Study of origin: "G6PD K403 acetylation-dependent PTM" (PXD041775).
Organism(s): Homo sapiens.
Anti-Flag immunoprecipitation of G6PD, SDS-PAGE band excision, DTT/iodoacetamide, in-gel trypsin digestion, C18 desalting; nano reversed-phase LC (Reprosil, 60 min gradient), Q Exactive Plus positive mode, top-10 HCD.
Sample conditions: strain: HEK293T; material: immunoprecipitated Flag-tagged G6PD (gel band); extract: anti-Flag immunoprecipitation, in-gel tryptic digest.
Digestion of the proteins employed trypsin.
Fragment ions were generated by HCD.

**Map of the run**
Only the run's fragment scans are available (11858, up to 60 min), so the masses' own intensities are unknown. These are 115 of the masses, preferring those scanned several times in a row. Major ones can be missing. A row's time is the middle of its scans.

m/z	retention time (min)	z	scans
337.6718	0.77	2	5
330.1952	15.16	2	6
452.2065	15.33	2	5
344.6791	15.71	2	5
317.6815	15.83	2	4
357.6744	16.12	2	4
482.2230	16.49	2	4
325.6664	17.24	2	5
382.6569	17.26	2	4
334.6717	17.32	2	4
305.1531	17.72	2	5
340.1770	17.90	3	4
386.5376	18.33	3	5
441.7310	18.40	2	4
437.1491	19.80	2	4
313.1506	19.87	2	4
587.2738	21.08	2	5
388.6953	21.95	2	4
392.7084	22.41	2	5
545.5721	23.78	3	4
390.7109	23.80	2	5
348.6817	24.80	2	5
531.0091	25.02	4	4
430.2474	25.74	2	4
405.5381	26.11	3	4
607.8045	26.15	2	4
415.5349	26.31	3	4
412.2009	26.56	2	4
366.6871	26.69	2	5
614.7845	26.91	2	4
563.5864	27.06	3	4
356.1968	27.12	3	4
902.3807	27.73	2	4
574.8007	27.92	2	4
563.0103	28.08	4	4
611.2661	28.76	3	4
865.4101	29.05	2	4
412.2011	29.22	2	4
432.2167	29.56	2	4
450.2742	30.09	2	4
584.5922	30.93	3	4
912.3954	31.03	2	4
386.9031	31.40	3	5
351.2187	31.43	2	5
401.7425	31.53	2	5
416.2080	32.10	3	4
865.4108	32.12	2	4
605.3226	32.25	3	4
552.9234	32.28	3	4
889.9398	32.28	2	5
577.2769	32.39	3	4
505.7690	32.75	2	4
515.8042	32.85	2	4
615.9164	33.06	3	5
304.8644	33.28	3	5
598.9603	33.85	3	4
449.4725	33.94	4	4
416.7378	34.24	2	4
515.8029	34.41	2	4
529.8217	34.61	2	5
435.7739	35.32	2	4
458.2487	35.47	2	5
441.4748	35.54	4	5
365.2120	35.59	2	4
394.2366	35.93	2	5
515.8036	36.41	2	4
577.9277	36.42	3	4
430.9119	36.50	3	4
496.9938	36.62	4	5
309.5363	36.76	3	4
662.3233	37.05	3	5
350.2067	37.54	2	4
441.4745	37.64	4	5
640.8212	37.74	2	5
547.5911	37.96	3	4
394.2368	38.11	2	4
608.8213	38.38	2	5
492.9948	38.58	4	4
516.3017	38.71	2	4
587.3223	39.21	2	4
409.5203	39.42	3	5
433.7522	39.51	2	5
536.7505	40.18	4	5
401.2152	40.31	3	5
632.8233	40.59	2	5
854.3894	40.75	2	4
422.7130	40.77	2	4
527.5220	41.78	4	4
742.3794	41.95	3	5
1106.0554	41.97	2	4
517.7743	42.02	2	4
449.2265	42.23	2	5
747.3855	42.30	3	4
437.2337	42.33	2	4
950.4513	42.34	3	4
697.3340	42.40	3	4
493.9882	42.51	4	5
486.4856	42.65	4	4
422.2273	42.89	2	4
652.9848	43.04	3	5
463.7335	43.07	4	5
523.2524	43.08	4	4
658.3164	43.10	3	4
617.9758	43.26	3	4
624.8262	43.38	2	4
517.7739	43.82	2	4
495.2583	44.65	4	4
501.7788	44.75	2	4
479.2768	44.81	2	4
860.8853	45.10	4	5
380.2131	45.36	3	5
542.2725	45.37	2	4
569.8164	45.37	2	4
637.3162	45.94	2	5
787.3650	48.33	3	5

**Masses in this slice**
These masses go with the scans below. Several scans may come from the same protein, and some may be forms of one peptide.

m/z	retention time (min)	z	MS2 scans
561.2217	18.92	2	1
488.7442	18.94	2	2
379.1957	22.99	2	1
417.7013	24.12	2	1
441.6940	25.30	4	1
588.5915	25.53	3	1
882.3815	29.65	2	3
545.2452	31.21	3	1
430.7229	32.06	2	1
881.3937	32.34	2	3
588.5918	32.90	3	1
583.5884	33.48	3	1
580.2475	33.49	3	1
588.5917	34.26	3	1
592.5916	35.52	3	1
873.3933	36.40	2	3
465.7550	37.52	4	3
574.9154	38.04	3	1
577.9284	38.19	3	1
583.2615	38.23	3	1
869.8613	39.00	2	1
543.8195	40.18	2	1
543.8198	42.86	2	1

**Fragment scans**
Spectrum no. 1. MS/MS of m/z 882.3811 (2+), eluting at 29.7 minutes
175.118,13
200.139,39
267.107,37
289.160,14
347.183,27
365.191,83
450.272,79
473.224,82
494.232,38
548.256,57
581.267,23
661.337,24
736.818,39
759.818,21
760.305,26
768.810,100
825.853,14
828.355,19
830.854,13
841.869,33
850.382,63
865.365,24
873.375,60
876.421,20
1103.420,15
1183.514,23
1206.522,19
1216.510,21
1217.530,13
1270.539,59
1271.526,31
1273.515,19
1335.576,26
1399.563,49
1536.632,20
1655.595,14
Best match: NIHESC[+57.0215]M[+15.9949]SQIGW[+15.9949]NR - highly likely
Peak assignments: y1 (175.118), a2 (200.139), internal HE (267.107), y2 (289.160), b3-H2O (347.183), b3 (365.191), y3-H2O (473.224), b4 (494.232), y4 (548.256), b5 (581.267), y5 (661.337), y12-CH4SO²⁺ (736.818), y12-H2O²⁺ (759.818), y12-NH3²⁺ (760.305), y12²⁺ (768.810), parent-CH4SO²⁺ (850.382), parent-H2O²⁺ (873.375), y7 (876.421), b9 (1103.420), y9 (1183.514), y10-CH4SO (1206.522), b10 (1216.510), y10 (1270.539), b11 (1273.515), y11-CH4SO (1335.576), y11 (1399.563), y12 (1536.632)

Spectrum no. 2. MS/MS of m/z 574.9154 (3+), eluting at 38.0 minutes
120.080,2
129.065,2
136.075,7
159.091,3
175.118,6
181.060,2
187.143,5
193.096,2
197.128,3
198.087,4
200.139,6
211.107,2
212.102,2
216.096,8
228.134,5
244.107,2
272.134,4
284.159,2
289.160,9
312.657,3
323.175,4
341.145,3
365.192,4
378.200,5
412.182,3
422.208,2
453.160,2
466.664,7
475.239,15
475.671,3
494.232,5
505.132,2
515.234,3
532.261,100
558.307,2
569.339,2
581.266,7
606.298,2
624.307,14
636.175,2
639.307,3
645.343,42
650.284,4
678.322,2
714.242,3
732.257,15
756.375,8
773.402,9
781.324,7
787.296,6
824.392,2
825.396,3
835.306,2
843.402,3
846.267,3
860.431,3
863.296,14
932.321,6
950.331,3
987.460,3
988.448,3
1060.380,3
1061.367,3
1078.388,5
Compared with scan 1, the neutral mass is about 41.02 Da lighter. Recurring here: scan 1's b3, b4, b5, y1 and y2.
Best match: NIHESC[+47.9847]MSQIGWNR - highly likely
Peak assignments: imm W (159.091), y1 (175.118), internal SQ-H2O (198.087), a2 (200.139), b2-NH3 (211.107), internal SQ (216.096), b2 (228.134), internal GW (244.107), y2-NH3 (272.134), y2 (289.160), y5²⁺ (323.175), b3 (365.192), y7-NH3²⁺ (422.208), b8-H2O²⁺ (466.664), y3 (475.239), b8²⁺ (475.671), b4 (494.232), internal HESC[+47.9847] (505.132), y4-NH3 (515.234), y4 (532.261), b5 (581.266), y5 (645.343), b6-H2O (714.242), b6 (732.257), y6-NH3 (756.375), y6 (773.402), a7 (835.306), y7-NH3 (843.402), b7-NH3 (846.267), y7 (860.431), b7 (863.296), b8-H2O (932.321), b8 (950.331), b9-H2O (1060.380), b9-NH3 (1061.367), b9 (1078.388)

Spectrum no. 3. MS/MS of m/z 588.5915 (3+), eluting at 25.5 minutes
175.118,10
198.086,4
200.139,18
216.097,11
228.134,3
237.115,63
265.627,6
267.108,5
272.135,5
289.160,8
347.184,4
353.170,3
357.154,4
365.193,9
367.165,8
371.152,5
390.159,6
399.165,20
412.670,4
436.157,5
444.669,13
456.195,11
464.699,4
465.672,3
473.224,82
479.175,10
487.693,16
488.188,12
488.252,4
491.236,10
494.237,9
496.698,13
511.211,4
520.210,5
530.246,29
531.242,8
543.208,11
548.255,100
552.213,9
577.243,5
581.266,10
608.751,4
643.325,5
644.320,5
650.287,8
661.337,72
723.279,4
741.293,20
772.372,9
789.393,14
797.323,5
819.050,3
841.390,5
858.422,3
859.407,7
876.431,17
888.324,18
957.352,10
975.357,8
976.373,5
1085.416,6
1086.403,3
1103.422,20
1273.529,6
The same neutral mass as scan 1, at another charge, but 4 min earlier. Shared peaks include scan 1's b5, b9, b11, y1, y2, y4, y5 and y7.
Best match: NIHESC[+57.0215]M[+15.9949]SQIGW[+15.9949]NR - highly likely
Peak assignments: y1 (175.118), internal SQ-H2O (198.086), a2 (200.139), internal SQ (216.097), b2 (228.134), internal HE (267.108), y2-NH3 (272.135), y2 (289.160), b3-H2O (347.184), b3 (365.193), b6²⁺ (371.152), b7-NH3²⁺ (436.157), b7²⁺ (444.669), y3-H2O (473.224), b8-H2O²⁺ (479.175), b8²⁺ (488.188), y3 (491.236), b4 (494.237), y4-H2O (530.246), b9-H2O²⁺ (543.208), y4 (548.255), b9²⁺ (552.213), b5 (581.266), b10²⁺ (608.751), y5-NH3 (644.320), y5 (661.337), b6-H2O (723.279), b6 (741.293), y6-NH3 (772.372), y6 (789.393), y7-H2O (858.422), y7-NH3 (859.407), y7 (876.431), b7 (888.324), b8-H2O (957.352), b8 (975.357), b9-H2O (1085.416), b9-NH3 (1086.403), b9 (1103.422), b11 (1273.529)

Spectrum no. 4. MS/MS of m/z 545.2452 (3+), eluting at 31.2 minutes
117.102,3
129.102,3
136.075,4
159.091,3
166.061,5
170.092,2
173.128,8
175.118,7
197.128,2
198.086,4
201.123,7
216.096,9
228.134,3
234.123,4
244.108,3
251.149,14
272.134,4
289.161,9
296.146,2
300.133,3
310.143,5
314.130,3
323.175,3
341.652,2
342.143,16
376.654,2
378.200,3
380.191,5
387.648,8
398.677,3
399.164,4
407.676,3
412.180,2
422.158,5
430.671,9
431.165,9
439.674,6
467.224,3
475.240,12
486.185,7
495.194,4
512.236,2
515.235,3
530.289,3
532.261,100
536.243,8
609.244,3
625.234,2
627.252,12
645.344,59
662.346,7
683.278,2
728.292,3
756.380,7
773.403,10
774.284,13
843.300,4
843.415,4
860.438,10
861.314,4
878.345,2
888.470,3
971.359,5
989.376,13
Relative to scan 2, the neutral mass is about 89.01 Da lighter. The peaks in common include that scan's y1, y2, y3, y4, y5, y5²⁺, y6 and y7. Moved by the same mass, divided by the ion's charge: that scan's b7 to 774.284 (b6 here), b8 to 861.314 (b7 here), b8²⁺ to 431.165 (b7²⁺ here), b9 to 989.376 (b8 here).
Best match: IHESC[+57.0215]M[+15.9949]SQIGWNR - almost certain
Peak assignments: imm W (159.091), y1 (175.118), internal SQ-H2O (198.086), internal SQ (216.096), internal GW (244.108), b2 (251.149), y2-NH3 (272.134), y2 (289.161), b5²⁺ (314.130), y5²⁺ (323.175), b3 (380.191), b6²⁺ (387.648), b7-H2O²⁺ (422.158), b7²⁺ (431.165), b4 (467.224), y3 (475.240), b8-H2O²⁺ (486.185), b8²⁺ (495.194), y4-NH3 (515.235), y4 (532.261), b5-H2O (609.244), b5 (627.252), y5 (645.344), y11-H2O²⁺ (683.278), y6-NH3 (756.380), y6 (773.403), b6 (774.284), y7-NH3 (843.415), y7 (860.438), b7 (861.314), b8-H2O (971.359), b8 (989.376)

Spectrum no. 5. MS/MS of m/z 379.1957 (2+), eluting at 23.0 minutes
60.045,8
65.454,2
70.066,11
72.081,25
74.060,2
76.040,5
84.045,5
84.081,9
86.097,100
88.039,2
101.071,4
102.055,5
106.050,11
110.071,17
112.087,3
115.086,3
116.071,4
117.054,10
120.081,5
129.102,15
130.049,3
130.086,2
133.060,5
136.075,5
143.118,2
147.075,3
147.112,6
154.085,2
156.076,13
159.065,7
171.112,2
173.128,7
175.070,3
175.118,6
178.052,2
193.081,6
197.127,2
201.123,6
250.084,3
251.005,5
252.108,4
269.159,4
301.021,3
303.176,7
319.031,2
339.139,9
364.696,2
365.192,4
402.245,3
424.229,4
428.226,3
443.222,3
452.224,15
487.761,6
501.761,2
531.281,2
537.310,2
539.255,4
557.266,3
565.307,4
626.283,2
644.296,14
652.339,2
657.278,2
Best match: LSNHISS - almost certain
Peak assignments: imm S (60.045), imm L/I (86.097), y1-H2O (88.039), y1 (106.050), imm H (110.071), a2 (173.128), y2-H2O (175.070), y2 (193.081), b2 (201.123), internal NH (252.108), internal SNH (339.139), internal NHI (365.192), a4 (424.229), y4 (443.222), b4 (452.224), a5 (537.310), y5-H2O (539.255), y5 (557.266), b5 (565.307), y6-H2O (626.283), y6 (644.296), b6 (652.339)

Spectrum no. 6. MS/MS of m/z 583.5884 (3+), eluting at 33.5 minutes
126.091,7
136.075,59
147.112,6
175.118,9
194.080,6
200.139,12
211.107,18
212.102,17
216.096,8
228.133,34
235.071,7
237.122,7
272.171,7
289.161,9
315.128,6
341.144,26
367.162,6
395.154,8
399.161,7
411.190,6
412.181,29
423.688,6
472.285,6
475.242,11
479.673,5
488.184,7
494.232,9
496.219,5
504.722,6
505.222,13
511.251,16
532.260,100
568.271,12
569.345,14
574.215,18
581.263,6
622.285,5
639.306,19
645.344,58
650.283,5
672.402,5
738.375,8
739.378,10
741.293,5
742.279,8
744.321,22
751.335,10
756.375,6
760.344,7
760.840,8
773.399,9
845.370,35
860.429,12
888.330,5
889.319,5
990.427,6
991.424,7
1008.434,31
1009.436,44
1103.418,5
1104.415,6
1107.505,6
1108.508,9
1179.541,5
Best match: NIHESC[+57.0215]M[+15.9949]SQIGWNR picked at isotope +1 - highly likely
Peak assignments: y1 (175.118), a2 (200.139), b2-NH3 (211.107), b2 (228.133), y2 (289.161), y3 (475.242), b8-NH3²⁺ (479.673), b8²⁺ (488.184), b4 (494.232), y4 (532.260), b5 (581.263), y5 (645.344), b6 (741.293), y6-NH3 (756.375), y6 (773.399), y7 (860.429), b7 (888.330), b9 (1103.418), b9 iso1 (1104.415)

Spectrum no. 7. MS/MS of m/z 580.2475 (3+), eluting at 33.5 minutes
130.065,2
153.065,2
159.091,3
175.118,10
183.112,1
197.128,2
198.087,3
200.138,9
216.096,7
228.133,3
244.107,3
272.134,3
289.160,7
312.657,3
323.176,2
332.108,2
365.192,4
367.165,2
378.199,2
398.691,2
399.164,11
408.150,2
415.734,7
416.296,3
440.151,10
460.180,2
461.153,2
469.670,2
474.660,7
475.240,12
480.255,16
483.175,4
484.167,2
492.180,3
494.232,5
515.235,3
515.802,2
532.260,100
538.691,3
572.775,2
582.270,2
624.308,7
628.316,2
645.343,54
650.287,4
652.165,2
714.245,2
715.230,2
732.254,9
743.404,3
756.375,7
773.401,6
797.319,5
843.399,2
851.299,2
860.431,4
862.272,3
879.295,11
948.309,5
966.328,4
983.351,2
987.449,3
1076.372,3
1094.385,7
Compared with scan 2, the neutral mass is about 16.00 Da heavier. Recurring here: scan 2's y1, y2, y3, y4, y5, y5²⁺, y6 and y7. Shifted by that mass: that scan's b7 to 879.295, b8 to 966.328, b9 to 1094.385.
Best match: NIHESC[+47.9847]M[+15.9949]SQIGWNR - highly likely
Peak assignments: imm W (159.091), y1 (175.118), internal SQ-H2O (198.087), a2 (200.138), internal SQ (216.096), b2 (228.133), internal GW (244.107), y2-NH3 (272.134), y2 (289.160), y5²⁺ (323.176), b3 (365.192), b7²⁺ (440.151), b8-H2O²⁺ (474.660), y3 (475.240), b4 (494.232), y4-NH3 (515.235), y4 (532.260), b9-H2O²⁺ (538.691), y5-NH3 (628.316), y5 (645.343), b6-H2O (714.245), b6-NH3 (715.230), b6 (732.254), y6-NH3 (756.375), y6 (773.401), y7-NH3 (843.399), a7 (851.299), y7 (860.431), b7-NH3 (862.272), b7 (879.295), b8-H2O (948.309), b8 (966.328), b9-H2O (1076.372), b9 (1094.385)

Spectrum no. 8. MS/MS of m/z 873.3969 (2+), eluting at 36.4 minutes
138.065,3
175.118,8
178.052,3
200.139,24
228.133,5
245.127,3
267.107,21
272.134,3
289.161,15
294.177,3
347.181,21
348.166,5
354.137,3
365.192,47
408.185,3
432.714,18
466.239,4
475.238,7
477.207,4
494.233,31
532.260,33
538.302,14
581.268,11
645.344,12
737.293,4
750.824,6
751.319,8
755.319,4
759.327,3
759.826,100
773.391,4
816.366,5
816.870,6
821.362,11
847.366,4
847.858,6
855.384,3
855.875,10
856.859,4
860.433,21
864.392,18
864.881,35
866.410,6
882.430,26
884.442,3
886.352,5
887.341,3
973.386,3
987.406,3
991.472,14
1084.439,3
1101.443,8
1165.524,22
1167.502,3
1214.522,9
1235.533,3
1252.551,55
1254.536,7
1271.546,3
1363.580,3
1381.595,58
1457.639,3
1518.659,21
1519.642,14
Against scan 1, this peptide measures about 17.97 Da lighter. Recurring here: scan 1's b3, b4, b5, y1 and y2. Moved by the same mass, divided by the ion's charge: scan 1's y9 to 1165.524, y10 to 1252.551, y11 to 1381.595, y12 to 1518.659, y12²⁺ to 759.826.
Best match: NIHESC[+71.0371]MSQIGWNR - highly likely
Peak assignments: y1 (175.118), a2 (200.139), b2 (228.133), internal HE (267.107), y2-NH3 (272.134), y2 (289.161), b3-H2O (347.181), b3-NH3 (348.166), internal HES (354.137), b3 (365.192), a4 (466.239), y3 (475.238), b4-NH3 (477.207), b4 (494.233), y4 (532.260), b5 (581.268), y5 (645.344), b6-H2O (737.293), y12-H2O²⁺ (750.824), y12-NH3²⁺ (751.319), b6 (755.319), y12²⁺ (759.826), y13²⁺ (816.366), y13²⁺ iso1 (816.870), y7 (860.433), parent-H2O²⁺ (864.392), parent-NH3²⁺ (864.881), b7 (886.352), b8 (973.386), y8 (991.472), b9 (1101.443), y9 (1165.524), b10 (1214.522), y10-NH3 (1235.533), y10 (1252.551), b11 (1271.546), y11-H2O (1363.580), y11 (1381.595), b12 (1457.639), y12 (1518.659)

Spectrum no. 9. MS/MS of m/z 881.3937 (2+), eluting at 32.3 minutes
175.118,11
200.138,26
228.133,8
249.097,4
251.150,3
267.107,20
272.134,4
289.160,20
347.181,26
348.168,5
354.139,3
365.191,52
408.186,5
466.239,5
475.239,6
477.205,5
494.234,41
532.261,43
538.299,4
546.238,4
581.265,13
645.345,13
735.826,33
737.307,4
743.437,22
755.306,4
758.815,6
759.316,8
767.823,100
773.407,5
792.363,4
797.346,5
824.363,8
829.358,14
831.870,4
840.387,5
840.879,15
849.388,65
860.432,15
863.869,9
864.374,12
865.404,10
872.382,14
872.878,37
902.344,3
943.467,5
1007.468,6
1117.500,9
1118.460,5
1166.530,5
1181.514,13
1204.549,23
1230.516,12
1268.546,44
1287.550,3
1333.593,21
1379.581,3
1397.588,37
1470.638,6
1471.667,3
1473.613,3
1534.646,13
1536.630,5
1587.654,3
Compared with scan 1, this peptide measures about 1.97 Da lighter. Shared peaks include that scan's b3, b4, b5, y1 and y2. Shifted by that mass, divided by the ion's charge: scan 1's y9 to 1181.514, y10 to 1268.546, y11 to 1397.588, y12 to 1534.646, y12²⁺ to 767.823.
Best match: NIHESC[+71.0371]M[+15.9949]SQIGWNR - highly likely
Peak assignments: y1 (175.118), a2 (200.138), b2 (228.133), internal HE-H2O (249.097), internal IH (251.150), internal HE (267.107), y2-NH3 (272.134), y2 (289.160), b3-H2O (347.181), b3-NH3 (348.168), internal HES (354.139), b3 (365.191), a4 (466.239), y3 (475.239), b4-NH3 (477.205), b4 (494.234), y4 (532.261), b5 (581.265), y5 (645.345), y12-CH4SO²⁺ (735.826), b12²⁺ (737.307), b6 (755.306), y12-H2O²⁺ (758.815), y12-NH3²⁺ (759.316), y12²⁺ (767.823), y6 (773.407), y13-CH4SO²⁺ (792.363), y13²⁺ (824.363), parent-CH4SO²⁺ (849.388), y7 (860.432), parent-H2O²⁺ (872.382), parent-NH3²⁺ (872.878), b7 (902.344), y8-CH4SO (943.467), y8 (1007.468), y9 (1181.514), y10-CH4SO (1204.549), b10 (1230.516), y10 (1268.546), b11 (1287.550), y11-CH4SO (1333.593), y11-H2O (1379.581), y11 (1397.588), y12-CH4SO (1470.638), b12 (1473.613), y12 (1534.646), b13 (1587.654)

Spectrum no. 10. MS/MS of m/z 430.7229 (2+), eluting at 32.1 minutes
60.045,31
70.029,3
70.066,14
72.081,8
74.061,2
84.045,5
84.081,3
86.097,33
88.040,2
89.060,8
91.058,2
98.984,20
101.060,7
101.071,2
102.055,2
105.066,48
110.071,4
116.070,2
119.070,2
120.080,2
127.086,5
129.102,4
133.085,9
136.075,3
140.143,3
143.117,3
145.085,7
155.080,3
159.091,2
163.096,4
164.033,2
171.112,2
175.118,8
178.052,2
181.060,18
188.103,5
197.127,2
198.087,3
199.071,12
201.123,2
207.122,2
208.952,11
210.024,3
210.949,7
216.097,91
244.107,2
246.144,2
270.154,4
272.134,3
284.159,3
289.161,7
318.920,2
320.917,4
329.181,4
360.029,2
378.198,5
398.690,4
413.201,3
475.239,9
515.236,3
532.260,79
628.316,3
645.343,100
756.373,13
Relative to scan 4, the neutral mass is about 773.28 Da lighter. The peaks in common include scan 4's y1, y2, y3, y4 and y5. Shifted by that mass: scan 4's b8 to 216.097 (b2 here).
Best match: SQIGWNR - almost certain
Peak assignments: a1 (60.045), imm Q-NH3 (84.045), imm L/I (86.097), imm Q (101.071), internal IG-CO (143.117), imm W (159.091), internal IG (171.112), y1 (175.118), a2 (188.103), b2-H2O (198.087), b2-NH3 (199.071), b2 (216.097), internal GW (244.107), y2-NH3 (272.134), y2 (289.161), b3 (329.181), y3 (475.239), y4-NH3 (515.236), y4 (532.260), y5-NH3 (628.316), y5 (645.343), y6-NH3 (756.373)

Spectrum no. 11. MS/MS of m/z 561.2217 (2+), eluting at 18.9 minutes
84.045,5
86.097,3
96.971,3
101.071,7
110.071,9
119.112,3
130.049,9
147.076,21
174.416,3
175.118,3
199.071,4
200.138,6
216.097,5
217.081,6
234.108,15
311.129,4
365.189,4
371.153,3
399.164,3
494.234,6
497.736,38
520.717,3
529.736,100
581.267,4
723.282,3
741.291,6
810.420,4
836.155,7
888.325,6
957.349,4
Against scan 1, the neutral mass is about 642.32 Da lighter. Recurring here: that scan's b3, b4 and b5. Shifted by that mass: scan 1's y7 to 234.108 (y2 here).
Best match: NIHESC[+57.0215]M[+15.9949]SQ - almost certain
Peak assignments: imm E-H2O (84.045), imm L/I (86.097), imm Q (101.071), imm H (110.071), y1-NH3 (130.049), y1 (147.076), a2 (200.138), y2-H2O (216.097), y2-NH3 (217.081), y2 (234.108), b3 (365.189), b6²⁺ (371.153), b4 (494.234), b5 (581.267), b6-H2O (723.282), b6 (741.291), b7 (888.325), b8-H2O (957.349)

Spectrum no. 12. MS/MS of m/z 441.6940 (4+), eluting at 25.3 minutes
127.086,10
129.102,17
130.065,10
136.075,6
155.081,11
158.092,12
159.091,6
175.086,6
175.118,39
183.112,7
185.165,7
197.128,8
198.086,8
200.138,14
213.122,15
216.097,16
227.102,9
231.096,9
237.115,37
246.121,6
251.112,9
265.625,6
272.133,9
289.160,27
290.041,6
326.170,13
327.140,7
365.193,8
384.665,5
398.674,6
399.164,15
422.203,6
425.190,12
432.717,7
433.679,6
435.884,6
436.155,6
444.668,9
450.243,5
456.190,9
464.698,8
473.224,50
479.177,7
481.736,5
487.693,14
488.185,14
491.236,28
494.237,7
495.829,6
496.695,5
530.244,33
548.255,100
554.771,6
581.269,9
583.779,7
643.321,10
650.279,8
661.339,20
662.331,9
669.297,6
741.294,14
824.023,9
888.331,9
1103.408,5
The same neutral mass as scan 1, in a different charge state, but 4 min earlier. Recurring here: that scan's b3, b4, b5, b9, y1, y2, y4 and y5.
Best match: NIHESC[+57.0215]M[+15.9949]SQIGW[+15.9949]NR - highly likely
Peak assignments: y1-NH3 (158.092), imm W (159.091), y1 (175.118), internal SQ-H2O (198.086), a2 (200.138), internal SQ (216.097), y3²⁺ (246.121), y2-NH3 (272.133), y2 (289.160), b3 (365.193), b7-NH3²⁺ (436.155), b7²⁺ (444.668), y3-H2O (473.224), b8-H2O²⁺ (479.177), b8²⁺ (488.185), y3 (491.236), b4 (494.237), y4-H2O (530.244), y4 (548.255), b5 (581.269), y5 (661.339), b6 (741.294), b7 (888.331), b9 (1103.408)

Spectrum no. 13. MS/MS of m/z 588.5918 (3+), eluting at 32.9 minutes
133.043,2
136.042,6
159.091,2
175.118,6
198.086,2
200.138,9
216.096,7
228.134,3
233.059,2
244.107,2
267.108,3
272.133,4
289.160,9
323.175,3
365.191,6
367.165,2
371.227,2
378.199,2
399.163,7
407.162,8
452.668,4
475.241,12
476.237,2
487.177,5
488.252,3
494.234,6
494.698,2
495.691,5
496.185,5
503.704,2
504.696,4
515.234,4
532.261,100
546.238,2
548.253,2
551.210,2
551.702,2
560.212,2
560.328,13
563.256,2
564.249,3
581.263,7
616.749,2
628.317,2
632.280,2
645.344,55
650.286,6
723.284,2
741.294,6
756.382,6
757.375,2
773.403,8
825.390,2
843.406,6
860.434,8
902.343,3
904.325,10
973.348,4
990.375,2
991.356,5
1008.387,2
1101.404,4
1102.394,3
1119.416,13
Same precursor as scan 3, but 7 min later. A modification may sit on another residue here, which would move the fragments between the two sites. Recurring here: that scan's b2, b3, b4, b5, b6, y1 and y2.
Best match: NIHESC[+57.0215]M[+31.9898]SQIGWNR - highly likely
Peak assignments: imm C(cam) (133.043), imm W (159.091), y1 (175.118), internal SQ-H2O (198.086), a2 (200.138), internal SQ (216.096), b2 (228.134), internal GW (244.107), internal HE (267.108), y2-NH3 (272.133), y2 (289.160), y5²⁺ (323.175), b3 (365.191), b7²⁺ (452.668), y3 (475.241), b8-H2O²⁺ (487.177), b4 (494.234), b8²⁺ (496.185), y4-NH3 (515.234), y4 (532.261), b9-H2O²⁺ (551.210), b9-NH3²⁺ (551.702), b9²⁺ (560.212), b5-H2O (563.256), b5 (581.263), b10²⁺ (616.749), y5-NH3 (628.317), y5 (645.344), b6-H2O (723.284), b6 (741.294), y6-NH3 (756.382), y6 (773.403), y7-NH3 (843.406), y7 (860.434), b7 (904.325), b8-H2O (973.348), b8 (991.356), b9-H2O (1101.404), b9-NH3 (1102.394), b9 (1119.416)

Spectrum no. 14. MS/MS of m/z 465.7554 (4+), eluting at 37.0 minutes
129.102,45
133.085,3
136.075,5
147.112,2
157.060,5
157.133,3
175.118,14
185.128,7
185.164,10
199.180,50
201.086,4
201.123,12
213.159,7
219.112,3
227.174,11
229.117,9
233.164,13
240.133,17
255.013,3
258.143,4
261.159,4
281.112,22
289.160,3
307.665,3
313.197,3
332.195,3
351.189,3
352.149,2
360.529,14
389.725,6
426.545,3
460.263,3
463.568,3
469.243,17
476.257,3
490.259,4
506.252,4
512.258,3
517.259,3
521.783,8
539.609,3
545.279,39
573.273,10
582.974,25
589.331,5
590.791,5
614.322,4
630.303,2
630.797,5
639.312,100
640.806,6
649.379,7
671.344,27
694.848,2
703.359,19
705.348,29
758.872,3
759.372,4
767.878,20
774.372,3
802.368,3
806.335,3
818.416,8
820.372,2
Best match: IIVEKPFGRDLQSSDR - almost certain
Peak assignments: y1 (175.118), internal IV-CO (185.164), a2 (199.180), internal VE-CO (201.123), internal IV (213.159), b2 (227.174), internal VE (229.117), internal EK-H2O (240.133), internal EK (258.143), y11³⁺ (426.545), y12³⁺ (469.243), y13³⁺ (512.258), y14³⁺ (545.279), internal PFGRD (573.273), y15³⁺ (582.974), y10²⁺ (590.791), y11-H2O²⁺ (630.303), y11-NH3²⁺ (630.797), y11²⁺ (639.312), y12-NH3²⁺ (694.848), y12²⁺ (703.359), y6 (705.348), y13-H2O²⁺ (758.872), y13-NH3²⁺ (759.372), y13²⁺ (767.878), y7-H2O (802.368), y7 (820.372)

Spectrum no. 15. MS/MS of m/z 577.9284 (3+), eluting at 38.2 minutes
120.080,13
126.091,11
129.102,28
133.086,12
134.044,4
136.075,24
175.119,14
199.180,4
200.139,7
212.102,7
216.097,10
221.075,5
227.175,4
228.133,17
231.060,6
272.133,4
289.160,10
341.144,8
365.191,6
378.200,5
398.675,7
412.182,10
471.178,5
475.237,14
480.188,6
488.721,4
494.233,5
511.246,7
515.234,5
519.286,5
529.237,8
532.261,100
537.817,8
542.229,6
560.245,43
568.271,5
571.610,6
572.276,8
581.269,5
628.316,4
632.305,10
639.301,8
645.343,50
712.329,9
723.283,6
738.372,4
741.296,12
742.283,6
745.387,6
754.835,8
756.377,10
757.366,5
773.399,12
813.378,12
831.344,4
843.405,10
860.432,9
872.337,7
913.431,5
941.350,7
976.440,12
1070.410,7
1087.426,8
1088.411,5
Compared with scan 2, this peptide measures about 9.04 Da heavier. Recurring here: scan 2's b5, y1, y2, y3, y4, y5, y6 and y7. Moved by the same mass, divided by the ion's charge: scan 2's b6 to 741.296, b7 to 872.337, b8²⁺ to 480.188, b9 to 1087.426.
Best match: NIHESC[+57.0215]MSQIGWNR - almost certain
Peak assignments: y1 (175.119), a2 (200.139), internal SQ (216.097), b2 (228.133), y2-NH3 (272.133), y2 (289.160), b3 (365.191), b8-H2O²⁺ (471.178), y3 (475.237), b8²⁺ (480.188), b4 (494.233), y4-NH3 (515.234), y4 (532.261), b5 (581.269), y5-NH3 (628.316), y5 (645.343), b6-H2O (723.283), b6 (741.296), y6-NH3 (756.377), y6 (773.399), y7-NH3 (843.405), y7 (860.432), b7 (872.337), b8-H2O (941.350), b9-NH3 (1070.410), b9 (1087.426)

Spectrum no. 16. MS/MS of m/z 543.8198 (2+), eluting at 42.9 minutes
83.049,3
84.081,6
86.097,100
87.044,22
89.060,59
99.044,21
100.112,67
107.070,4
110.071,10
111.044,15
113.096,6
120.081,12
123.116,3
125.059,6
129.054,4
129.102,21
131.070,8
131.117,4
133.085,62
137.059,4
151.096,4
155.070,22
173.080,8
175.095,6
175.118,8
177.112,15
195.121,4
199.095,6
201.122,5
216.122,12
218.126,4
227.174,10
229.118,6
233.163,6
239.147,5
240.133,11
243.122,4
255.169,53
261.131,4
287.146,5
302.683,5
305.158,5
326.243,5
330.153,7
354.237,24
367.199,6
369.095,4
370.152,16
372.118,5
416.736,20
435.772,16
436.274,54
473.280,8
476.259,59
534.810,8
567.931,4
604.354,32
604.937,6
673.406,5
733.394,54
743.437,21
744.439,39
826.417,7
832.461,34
Best match: [+27.9949]-IIVEKPFGR - more likely than not
Peak assignments: imm K-NH3 (84.081), imm L/I (86.097), imm F (120.081), y1 (175.118), internal VE-CO (201.122), a2 (227.174), internal VE (229.118), b2 (255.169), y5²⁺ (302.683), a3 (326.243), b3 (354.237), y6²⁺ (367.199), y7²⁺ (416.736), y8²⁺ (473.280), y4 (476.259), parent-H2O²⁺ (534.810), y5 (604.354), y6 (733.394), y7 (832.461)

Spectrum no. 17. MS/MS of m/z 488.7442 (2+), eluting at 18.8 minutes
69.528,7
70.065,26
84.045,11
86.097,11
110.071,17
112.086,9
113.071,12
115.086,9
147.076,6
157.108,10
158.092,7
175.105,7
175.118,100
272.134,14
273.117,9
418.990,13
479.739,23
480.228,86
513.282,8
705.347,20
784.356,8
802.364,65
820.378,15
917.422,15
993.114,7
Against scan 14, this peptide measures about 883.52 Da lighter. Shared peaks include that scan's y1, y6 and y7.
Best match: RDLQSSDR - almost certain
Peak assignments: imm Q-NH3 (84.045), imm L/I (86.097), imm R-NH3 (112.086), y1-H2O (157.108), y1-NH3 (158.092), y1 (175.118), b2 (272.134), y2-NH3 (273.117), parent-H2O²⁺ (479.739), parent-NH3²⁺ (480.228), b4 (513.282), y6 (705.347), b7-H2O (784.356), b7 (802.364), y7 (820.378)

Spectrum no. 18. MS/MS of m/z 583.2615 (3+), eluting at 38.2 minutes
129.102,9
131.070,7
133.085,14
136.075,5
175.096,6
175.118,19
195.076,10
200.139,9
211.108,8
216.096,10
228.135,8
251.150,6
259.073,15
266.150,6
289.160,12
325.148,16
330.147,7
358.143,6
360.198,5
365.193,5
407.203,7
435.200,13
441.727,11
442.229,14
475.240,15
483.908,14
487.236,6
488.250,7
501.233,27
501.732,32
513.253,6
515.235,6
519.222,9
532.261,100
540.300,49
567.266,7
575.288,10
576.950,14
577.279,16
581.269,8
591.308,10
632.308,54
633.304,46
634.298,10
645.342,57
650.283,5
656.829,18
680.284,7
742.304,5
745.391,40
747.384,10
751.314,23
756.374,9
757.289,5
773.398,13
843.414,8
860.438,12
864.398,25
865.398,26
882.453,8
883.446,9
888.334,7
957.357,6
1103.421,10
Relative to scan 12, this peptide measures about 15.98 Da lighter. Shared peaks include scan 12's b3, b5, b7, b9, y1 and y2. Moved by the same mass: that scan's y3 to 475.240, y4 to 532.261, y5 to 645.342.
Best match: NIHESC[+57.0215]M[+15.9949]SQIGWNR - almost certain
Peak assignments: y1 (175.118), a2 (200.139), b2-NH3 (211.108), b2 (228.135), y2 (289.160), b3 (365.193), y3 (475.240), y4-NH3 (515.235), y4 (532.261), b5 (581.269), y5 (645.342), y6-NH3 (756.374), y6 (773.398), y7-NH3 (843.414), y7 (860.438), b7 (888.334), b8-H2O (957.357), b9 (1103.421)

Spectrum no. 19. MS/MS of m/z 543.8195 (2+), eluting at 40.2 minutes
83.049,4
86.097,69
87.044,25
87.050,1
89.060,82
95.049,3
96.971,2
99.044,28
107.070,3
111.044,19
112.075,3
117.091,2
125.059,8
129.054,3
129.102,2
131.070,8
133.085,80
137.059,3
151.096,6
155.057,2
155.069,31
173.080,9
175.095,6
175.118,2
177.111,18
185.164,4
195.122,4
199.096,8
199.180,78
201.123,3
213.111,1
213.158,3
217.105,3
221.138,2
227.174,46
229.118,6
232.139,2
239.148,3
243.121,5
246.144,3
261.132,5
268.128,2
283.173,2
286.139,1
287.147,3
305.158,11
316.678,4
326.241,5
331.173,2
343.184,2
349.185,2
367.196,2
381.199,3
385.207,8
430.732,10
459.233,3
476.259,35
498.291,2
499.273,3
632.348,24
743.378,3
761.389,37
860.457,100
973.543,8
Compared with scan 14, this peptide measures about 773.37 Da lighter. The peaks in common include scan 14's b2 and y1. Shifted by that mass, divided by the ion's charge: that scan's y12²⁺ to 316.678 (y5²⁺ here), y13²⁺ to 381.199 (y6²⁺ here).
Best match: IIVEK[+27.9949]PFGR - highly likely
Peak assignments: imm L/I (86.097), y1 (175.118), internal IV-CO (185.164), a2 (199.180), internal VE-CO (201.123), internal IV (213.158), b2 (227.174), internal VE (229.118), y2 (232.139), internal EK[+27.9949]-H2O (268.128), internal EK[+27.9949] (286.139), y5²⁺ (316.678), b3 (326.241), internal VEK[+27.9949]-H2O (367.196), y6²⁺ (381.199), internal VEK[+27.9949] (385.207), y7²⁺ (430.732), y4-NH3 (459.233), y4 (476.259), internal IVEK[+27.9949] (498.291), y5 (632.348), y6-H2O (743.378), y6 (761.389), y7 (860.457), y8 (973.543)

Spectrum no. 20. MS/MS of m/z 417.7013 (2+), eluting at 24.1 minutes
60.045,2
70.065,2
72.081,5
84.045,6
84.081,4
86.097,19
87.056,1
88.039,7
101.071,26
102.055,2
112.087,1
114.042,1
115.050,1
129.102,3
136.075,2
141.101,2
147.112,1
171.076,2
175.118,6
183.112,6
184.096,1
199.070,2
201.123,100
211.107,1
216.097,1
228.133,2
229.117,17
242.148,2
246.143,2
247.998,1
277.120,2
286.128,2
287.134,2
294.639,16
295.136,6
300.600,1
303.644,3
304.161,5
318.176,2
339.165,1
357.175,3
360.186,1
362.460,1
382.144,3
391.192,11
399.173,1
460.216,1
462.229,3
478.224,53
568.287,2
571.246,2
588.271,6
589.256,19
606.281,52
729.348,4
Best match: unassigned

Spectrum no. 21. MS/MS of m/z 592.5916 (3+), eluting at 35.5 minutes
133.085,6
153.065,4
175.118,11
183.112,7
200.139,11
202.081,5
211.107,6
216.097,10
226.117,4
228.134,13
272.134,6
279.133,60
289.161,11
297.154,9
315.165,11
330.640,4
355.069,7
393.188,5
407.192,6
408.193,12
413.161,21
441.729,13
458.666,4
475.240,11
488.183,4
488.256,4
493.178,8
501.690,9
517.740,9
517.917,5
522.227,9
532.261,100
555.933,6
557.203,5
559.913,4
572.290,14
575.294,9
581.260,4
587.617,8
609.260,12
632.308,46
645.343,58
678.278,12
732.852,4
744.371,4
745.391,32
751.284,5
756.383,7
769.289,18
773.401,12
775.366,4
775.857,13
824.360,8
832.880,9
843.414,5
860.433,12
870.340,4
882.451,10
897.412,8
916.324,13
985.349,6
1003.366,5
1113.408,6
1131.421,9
Relative to scan 18, this peptide measures about 27.99 Da heavier. Shared peaks include scan 18's y1, y2, y3, y4, y5, y6 and y7. Moved by the same mass: that scan's b3 to 393.188, b5 to 609.260, b7 to 916.324, b9 to 1131.421.
Best match: [+27.9949]-NIHESC[+57.0215]M[+15.9949]SQIGWNR - about even
Peak assignments: y1 (175.118), internal SQ (216.097), a2 (228.134), y2-NH3 (272.134), y2 (289.161), b3 (393.188), b7²⁺ (458.666), y3 (475.240), b8-H2O²⁺ (493.178), b4 (522.227), y4 (532.261), b9-H2O²⁺ (557.203), b5 (609.260), y5 (645.343), b6-H2O (751.284), y6-NH3 (756.383), b6 (769.289), y6 (773.401), y7-NH3 (843.414), y7 (860.433), b7 (916.324), b8-H2O (985.349), b9-H2O (1113.408), b9 (1131.421)

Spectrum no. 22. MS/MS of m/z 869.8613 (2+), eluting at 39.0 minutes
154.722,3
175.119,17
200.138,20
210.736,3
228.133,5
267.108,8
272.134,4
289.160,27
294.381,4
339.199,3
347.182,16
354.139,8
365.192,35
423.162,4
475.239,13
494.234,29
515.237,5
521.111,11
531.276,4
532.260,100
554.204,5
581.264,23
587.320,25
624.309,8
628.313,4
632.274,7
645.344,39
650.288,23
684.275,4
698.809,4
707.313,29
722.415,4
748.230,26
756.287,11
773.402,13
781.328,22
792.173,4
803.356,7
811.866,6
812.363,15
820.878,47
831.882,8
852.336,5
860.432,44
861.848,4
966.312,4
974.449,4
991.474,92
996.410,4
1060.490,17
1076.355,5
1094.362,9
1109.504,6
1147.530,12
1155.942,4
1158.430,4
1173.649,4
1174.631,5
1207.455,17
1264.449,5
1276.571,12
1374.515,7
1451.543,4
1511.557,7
The same neutral mass as scan 7, in a different charge state, but 6 min later. The peaks in common include scan 7's b4, y1, y2, y3, y4, y5, y6 and y7.
Best match: NIHESC[+47.9847]M[+15.9949]SQIGWNR - highly likely
Peak assignments: y1 (175.119), a2 (200.138), b2 (228.133), internal HE (267.108), y2-NH3 (272.134), y2 (289.160), b3-H2O (347.182), internal HES (354.139), b3 (365.192), y3 (475.239), b4 (494.234), y4-NH3 (515.237), y4 (532.260), b5 (581.264), y5-NH3 (628.313), y5 (645.344), y6 (773.402), y7 (860.432), b10 (1207.455)

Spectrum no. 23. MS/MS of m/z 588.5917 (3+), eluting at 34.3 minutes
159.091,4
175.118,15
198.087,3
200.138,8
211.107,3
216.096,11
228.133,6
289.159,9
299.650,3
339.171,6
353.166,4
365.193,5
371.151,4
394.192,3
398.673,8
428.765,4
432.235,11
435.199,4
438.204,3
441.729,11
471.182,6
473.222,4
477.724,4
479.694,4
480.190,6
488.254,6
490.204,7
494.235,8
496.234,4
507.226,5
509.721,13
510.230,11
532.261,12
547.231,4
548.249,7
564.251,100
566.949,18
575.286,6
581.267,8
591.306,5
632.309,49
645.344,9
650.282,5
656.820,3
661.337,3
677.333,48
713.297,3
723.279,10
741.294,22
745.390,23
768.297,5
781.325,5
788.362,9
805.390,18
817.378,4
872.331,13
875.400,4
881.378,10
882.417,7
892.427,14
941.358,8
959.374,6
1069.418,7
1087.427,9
The same precursor as scan 13. A modification may sit on another residue here, which would move the fragments between the two sites. Shared peaks include that scan's b2, b3, b4, b5, b6, y1 and y2.
Best match: NIHESC[+57.0215]MSQIGW[+31.9898]NR - highly likely
Peak assignments: imm W (159.091), y1 (175.118), internal SQ-H2O (198.087), a2 (200.138), b2-NH3 (211.107), internal SQ (216.096), b2 (228.133), y2 (289.159), y5²⁺ (339.171), b3 (365.193), b6²⁺ (371.151), y7-NH3²⁺ (438.204), b8-H2O²⁺ (471.182), b8²⁺ (480.190), y3-NH3 (490.204), b4 (494.235), y3 (507.226), y4-NH3 (547.231), y4 (564.251), b5 (581.267), y5 (677.333), a6 (713.297), b6-H2O (723.279), b6 (741.294), y6-NH3 (788.362), y6 (805.390), b7 (872.331), y7-NH3 (875.400), y7 (892.427), b8-H2O (941.358), b8 (959.374), b9-H2O (1069.418), b9 (1087.427)

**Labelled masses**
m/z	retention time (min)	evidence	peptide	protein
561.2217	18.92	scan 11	NIHESC[+57.0215]M[+15.9949]SQ	G6PD
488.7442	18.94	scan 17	RDLQSSDR	G6PD
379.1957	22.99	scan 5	LSNHISS	G6PD
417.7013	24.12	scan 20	not assigned	-
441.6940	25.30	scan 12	NIHESC[+57.0215]M[+15.9949]SQIGW[+15.9949]NR	G6PD
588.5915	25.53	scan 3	NIHESC[+57.0215]M[+15.9949]SQIGW[+15.9949]NR	G6PD
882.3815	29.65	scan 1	NIHESC[+57.0215]M[+15.9949]SQIGW[+15.9949]NR	G6PD
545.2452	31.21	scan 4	IHESC[+57.0215]M[+15.9949]SQIGWNR	G6PD
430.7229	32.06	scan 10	SQIGWNR	G6PD
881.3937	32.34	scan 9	NIHESC[+71.0371]M[+15.9949]SQIGWNR	G6PD
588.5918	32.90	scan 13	NIHESC[+57.0215]M[+31.9898]SQIGWNR	G6PD
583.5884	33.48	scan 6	NIHESC[+57.0215]M[+15.9949]SQIGWNR picked at isotope +1	G6PD
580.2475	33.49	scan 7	NIHESC[+47.9847]M[+15.9949]SQIGWNR	G6PD
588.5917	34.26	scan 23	NIHESC[+57.0215]MSQIGW[+31.9898]NR	G6PD
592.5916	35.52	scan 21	[+27.9949]-NIHESC[+57.0215]M[+15.9949]SQIGWNR (uncertain)	G6PD, if the peptide is right
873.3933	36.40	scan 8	NIHESC[+71.0371]MSQIGWNR	G6PD
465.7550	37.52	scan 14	IIVEKPFGRDLQSSDR	G6PD
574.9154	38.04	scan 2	NIHESC[+47.9847]MSQIGWNR	G6PD
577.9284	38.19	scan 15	NIHESC[+57.0215]MSQIGWNR	G6PD
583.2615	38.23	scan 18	NIHESC[+57.0215]M[+15.9949]SQIGWNR	G6PD
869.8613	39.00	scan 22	NIHESC[+47.9847]M[+15.9949]SQIGWNR	G6PD
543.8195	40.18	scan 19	IIVEK[+27.9949]PFGR	G6PD
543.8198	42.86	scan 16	[+27.9949]-IIVEKPFGR (uncertain)	G6PD, if the peptide is right

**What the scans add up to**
- Scans 1, 2, 3, 4, 5, 6, 7, 8, 9, 10, 11, 12, 13, 14, 15, 17, 18, 19, 22 and 23: 8 peptides of Glucose-6-phosphate 1-dehydrogenase (G6PD, P11413). These scans cover residues 153-189 of its 515 residues. Scans 16 and 21 may belong here too.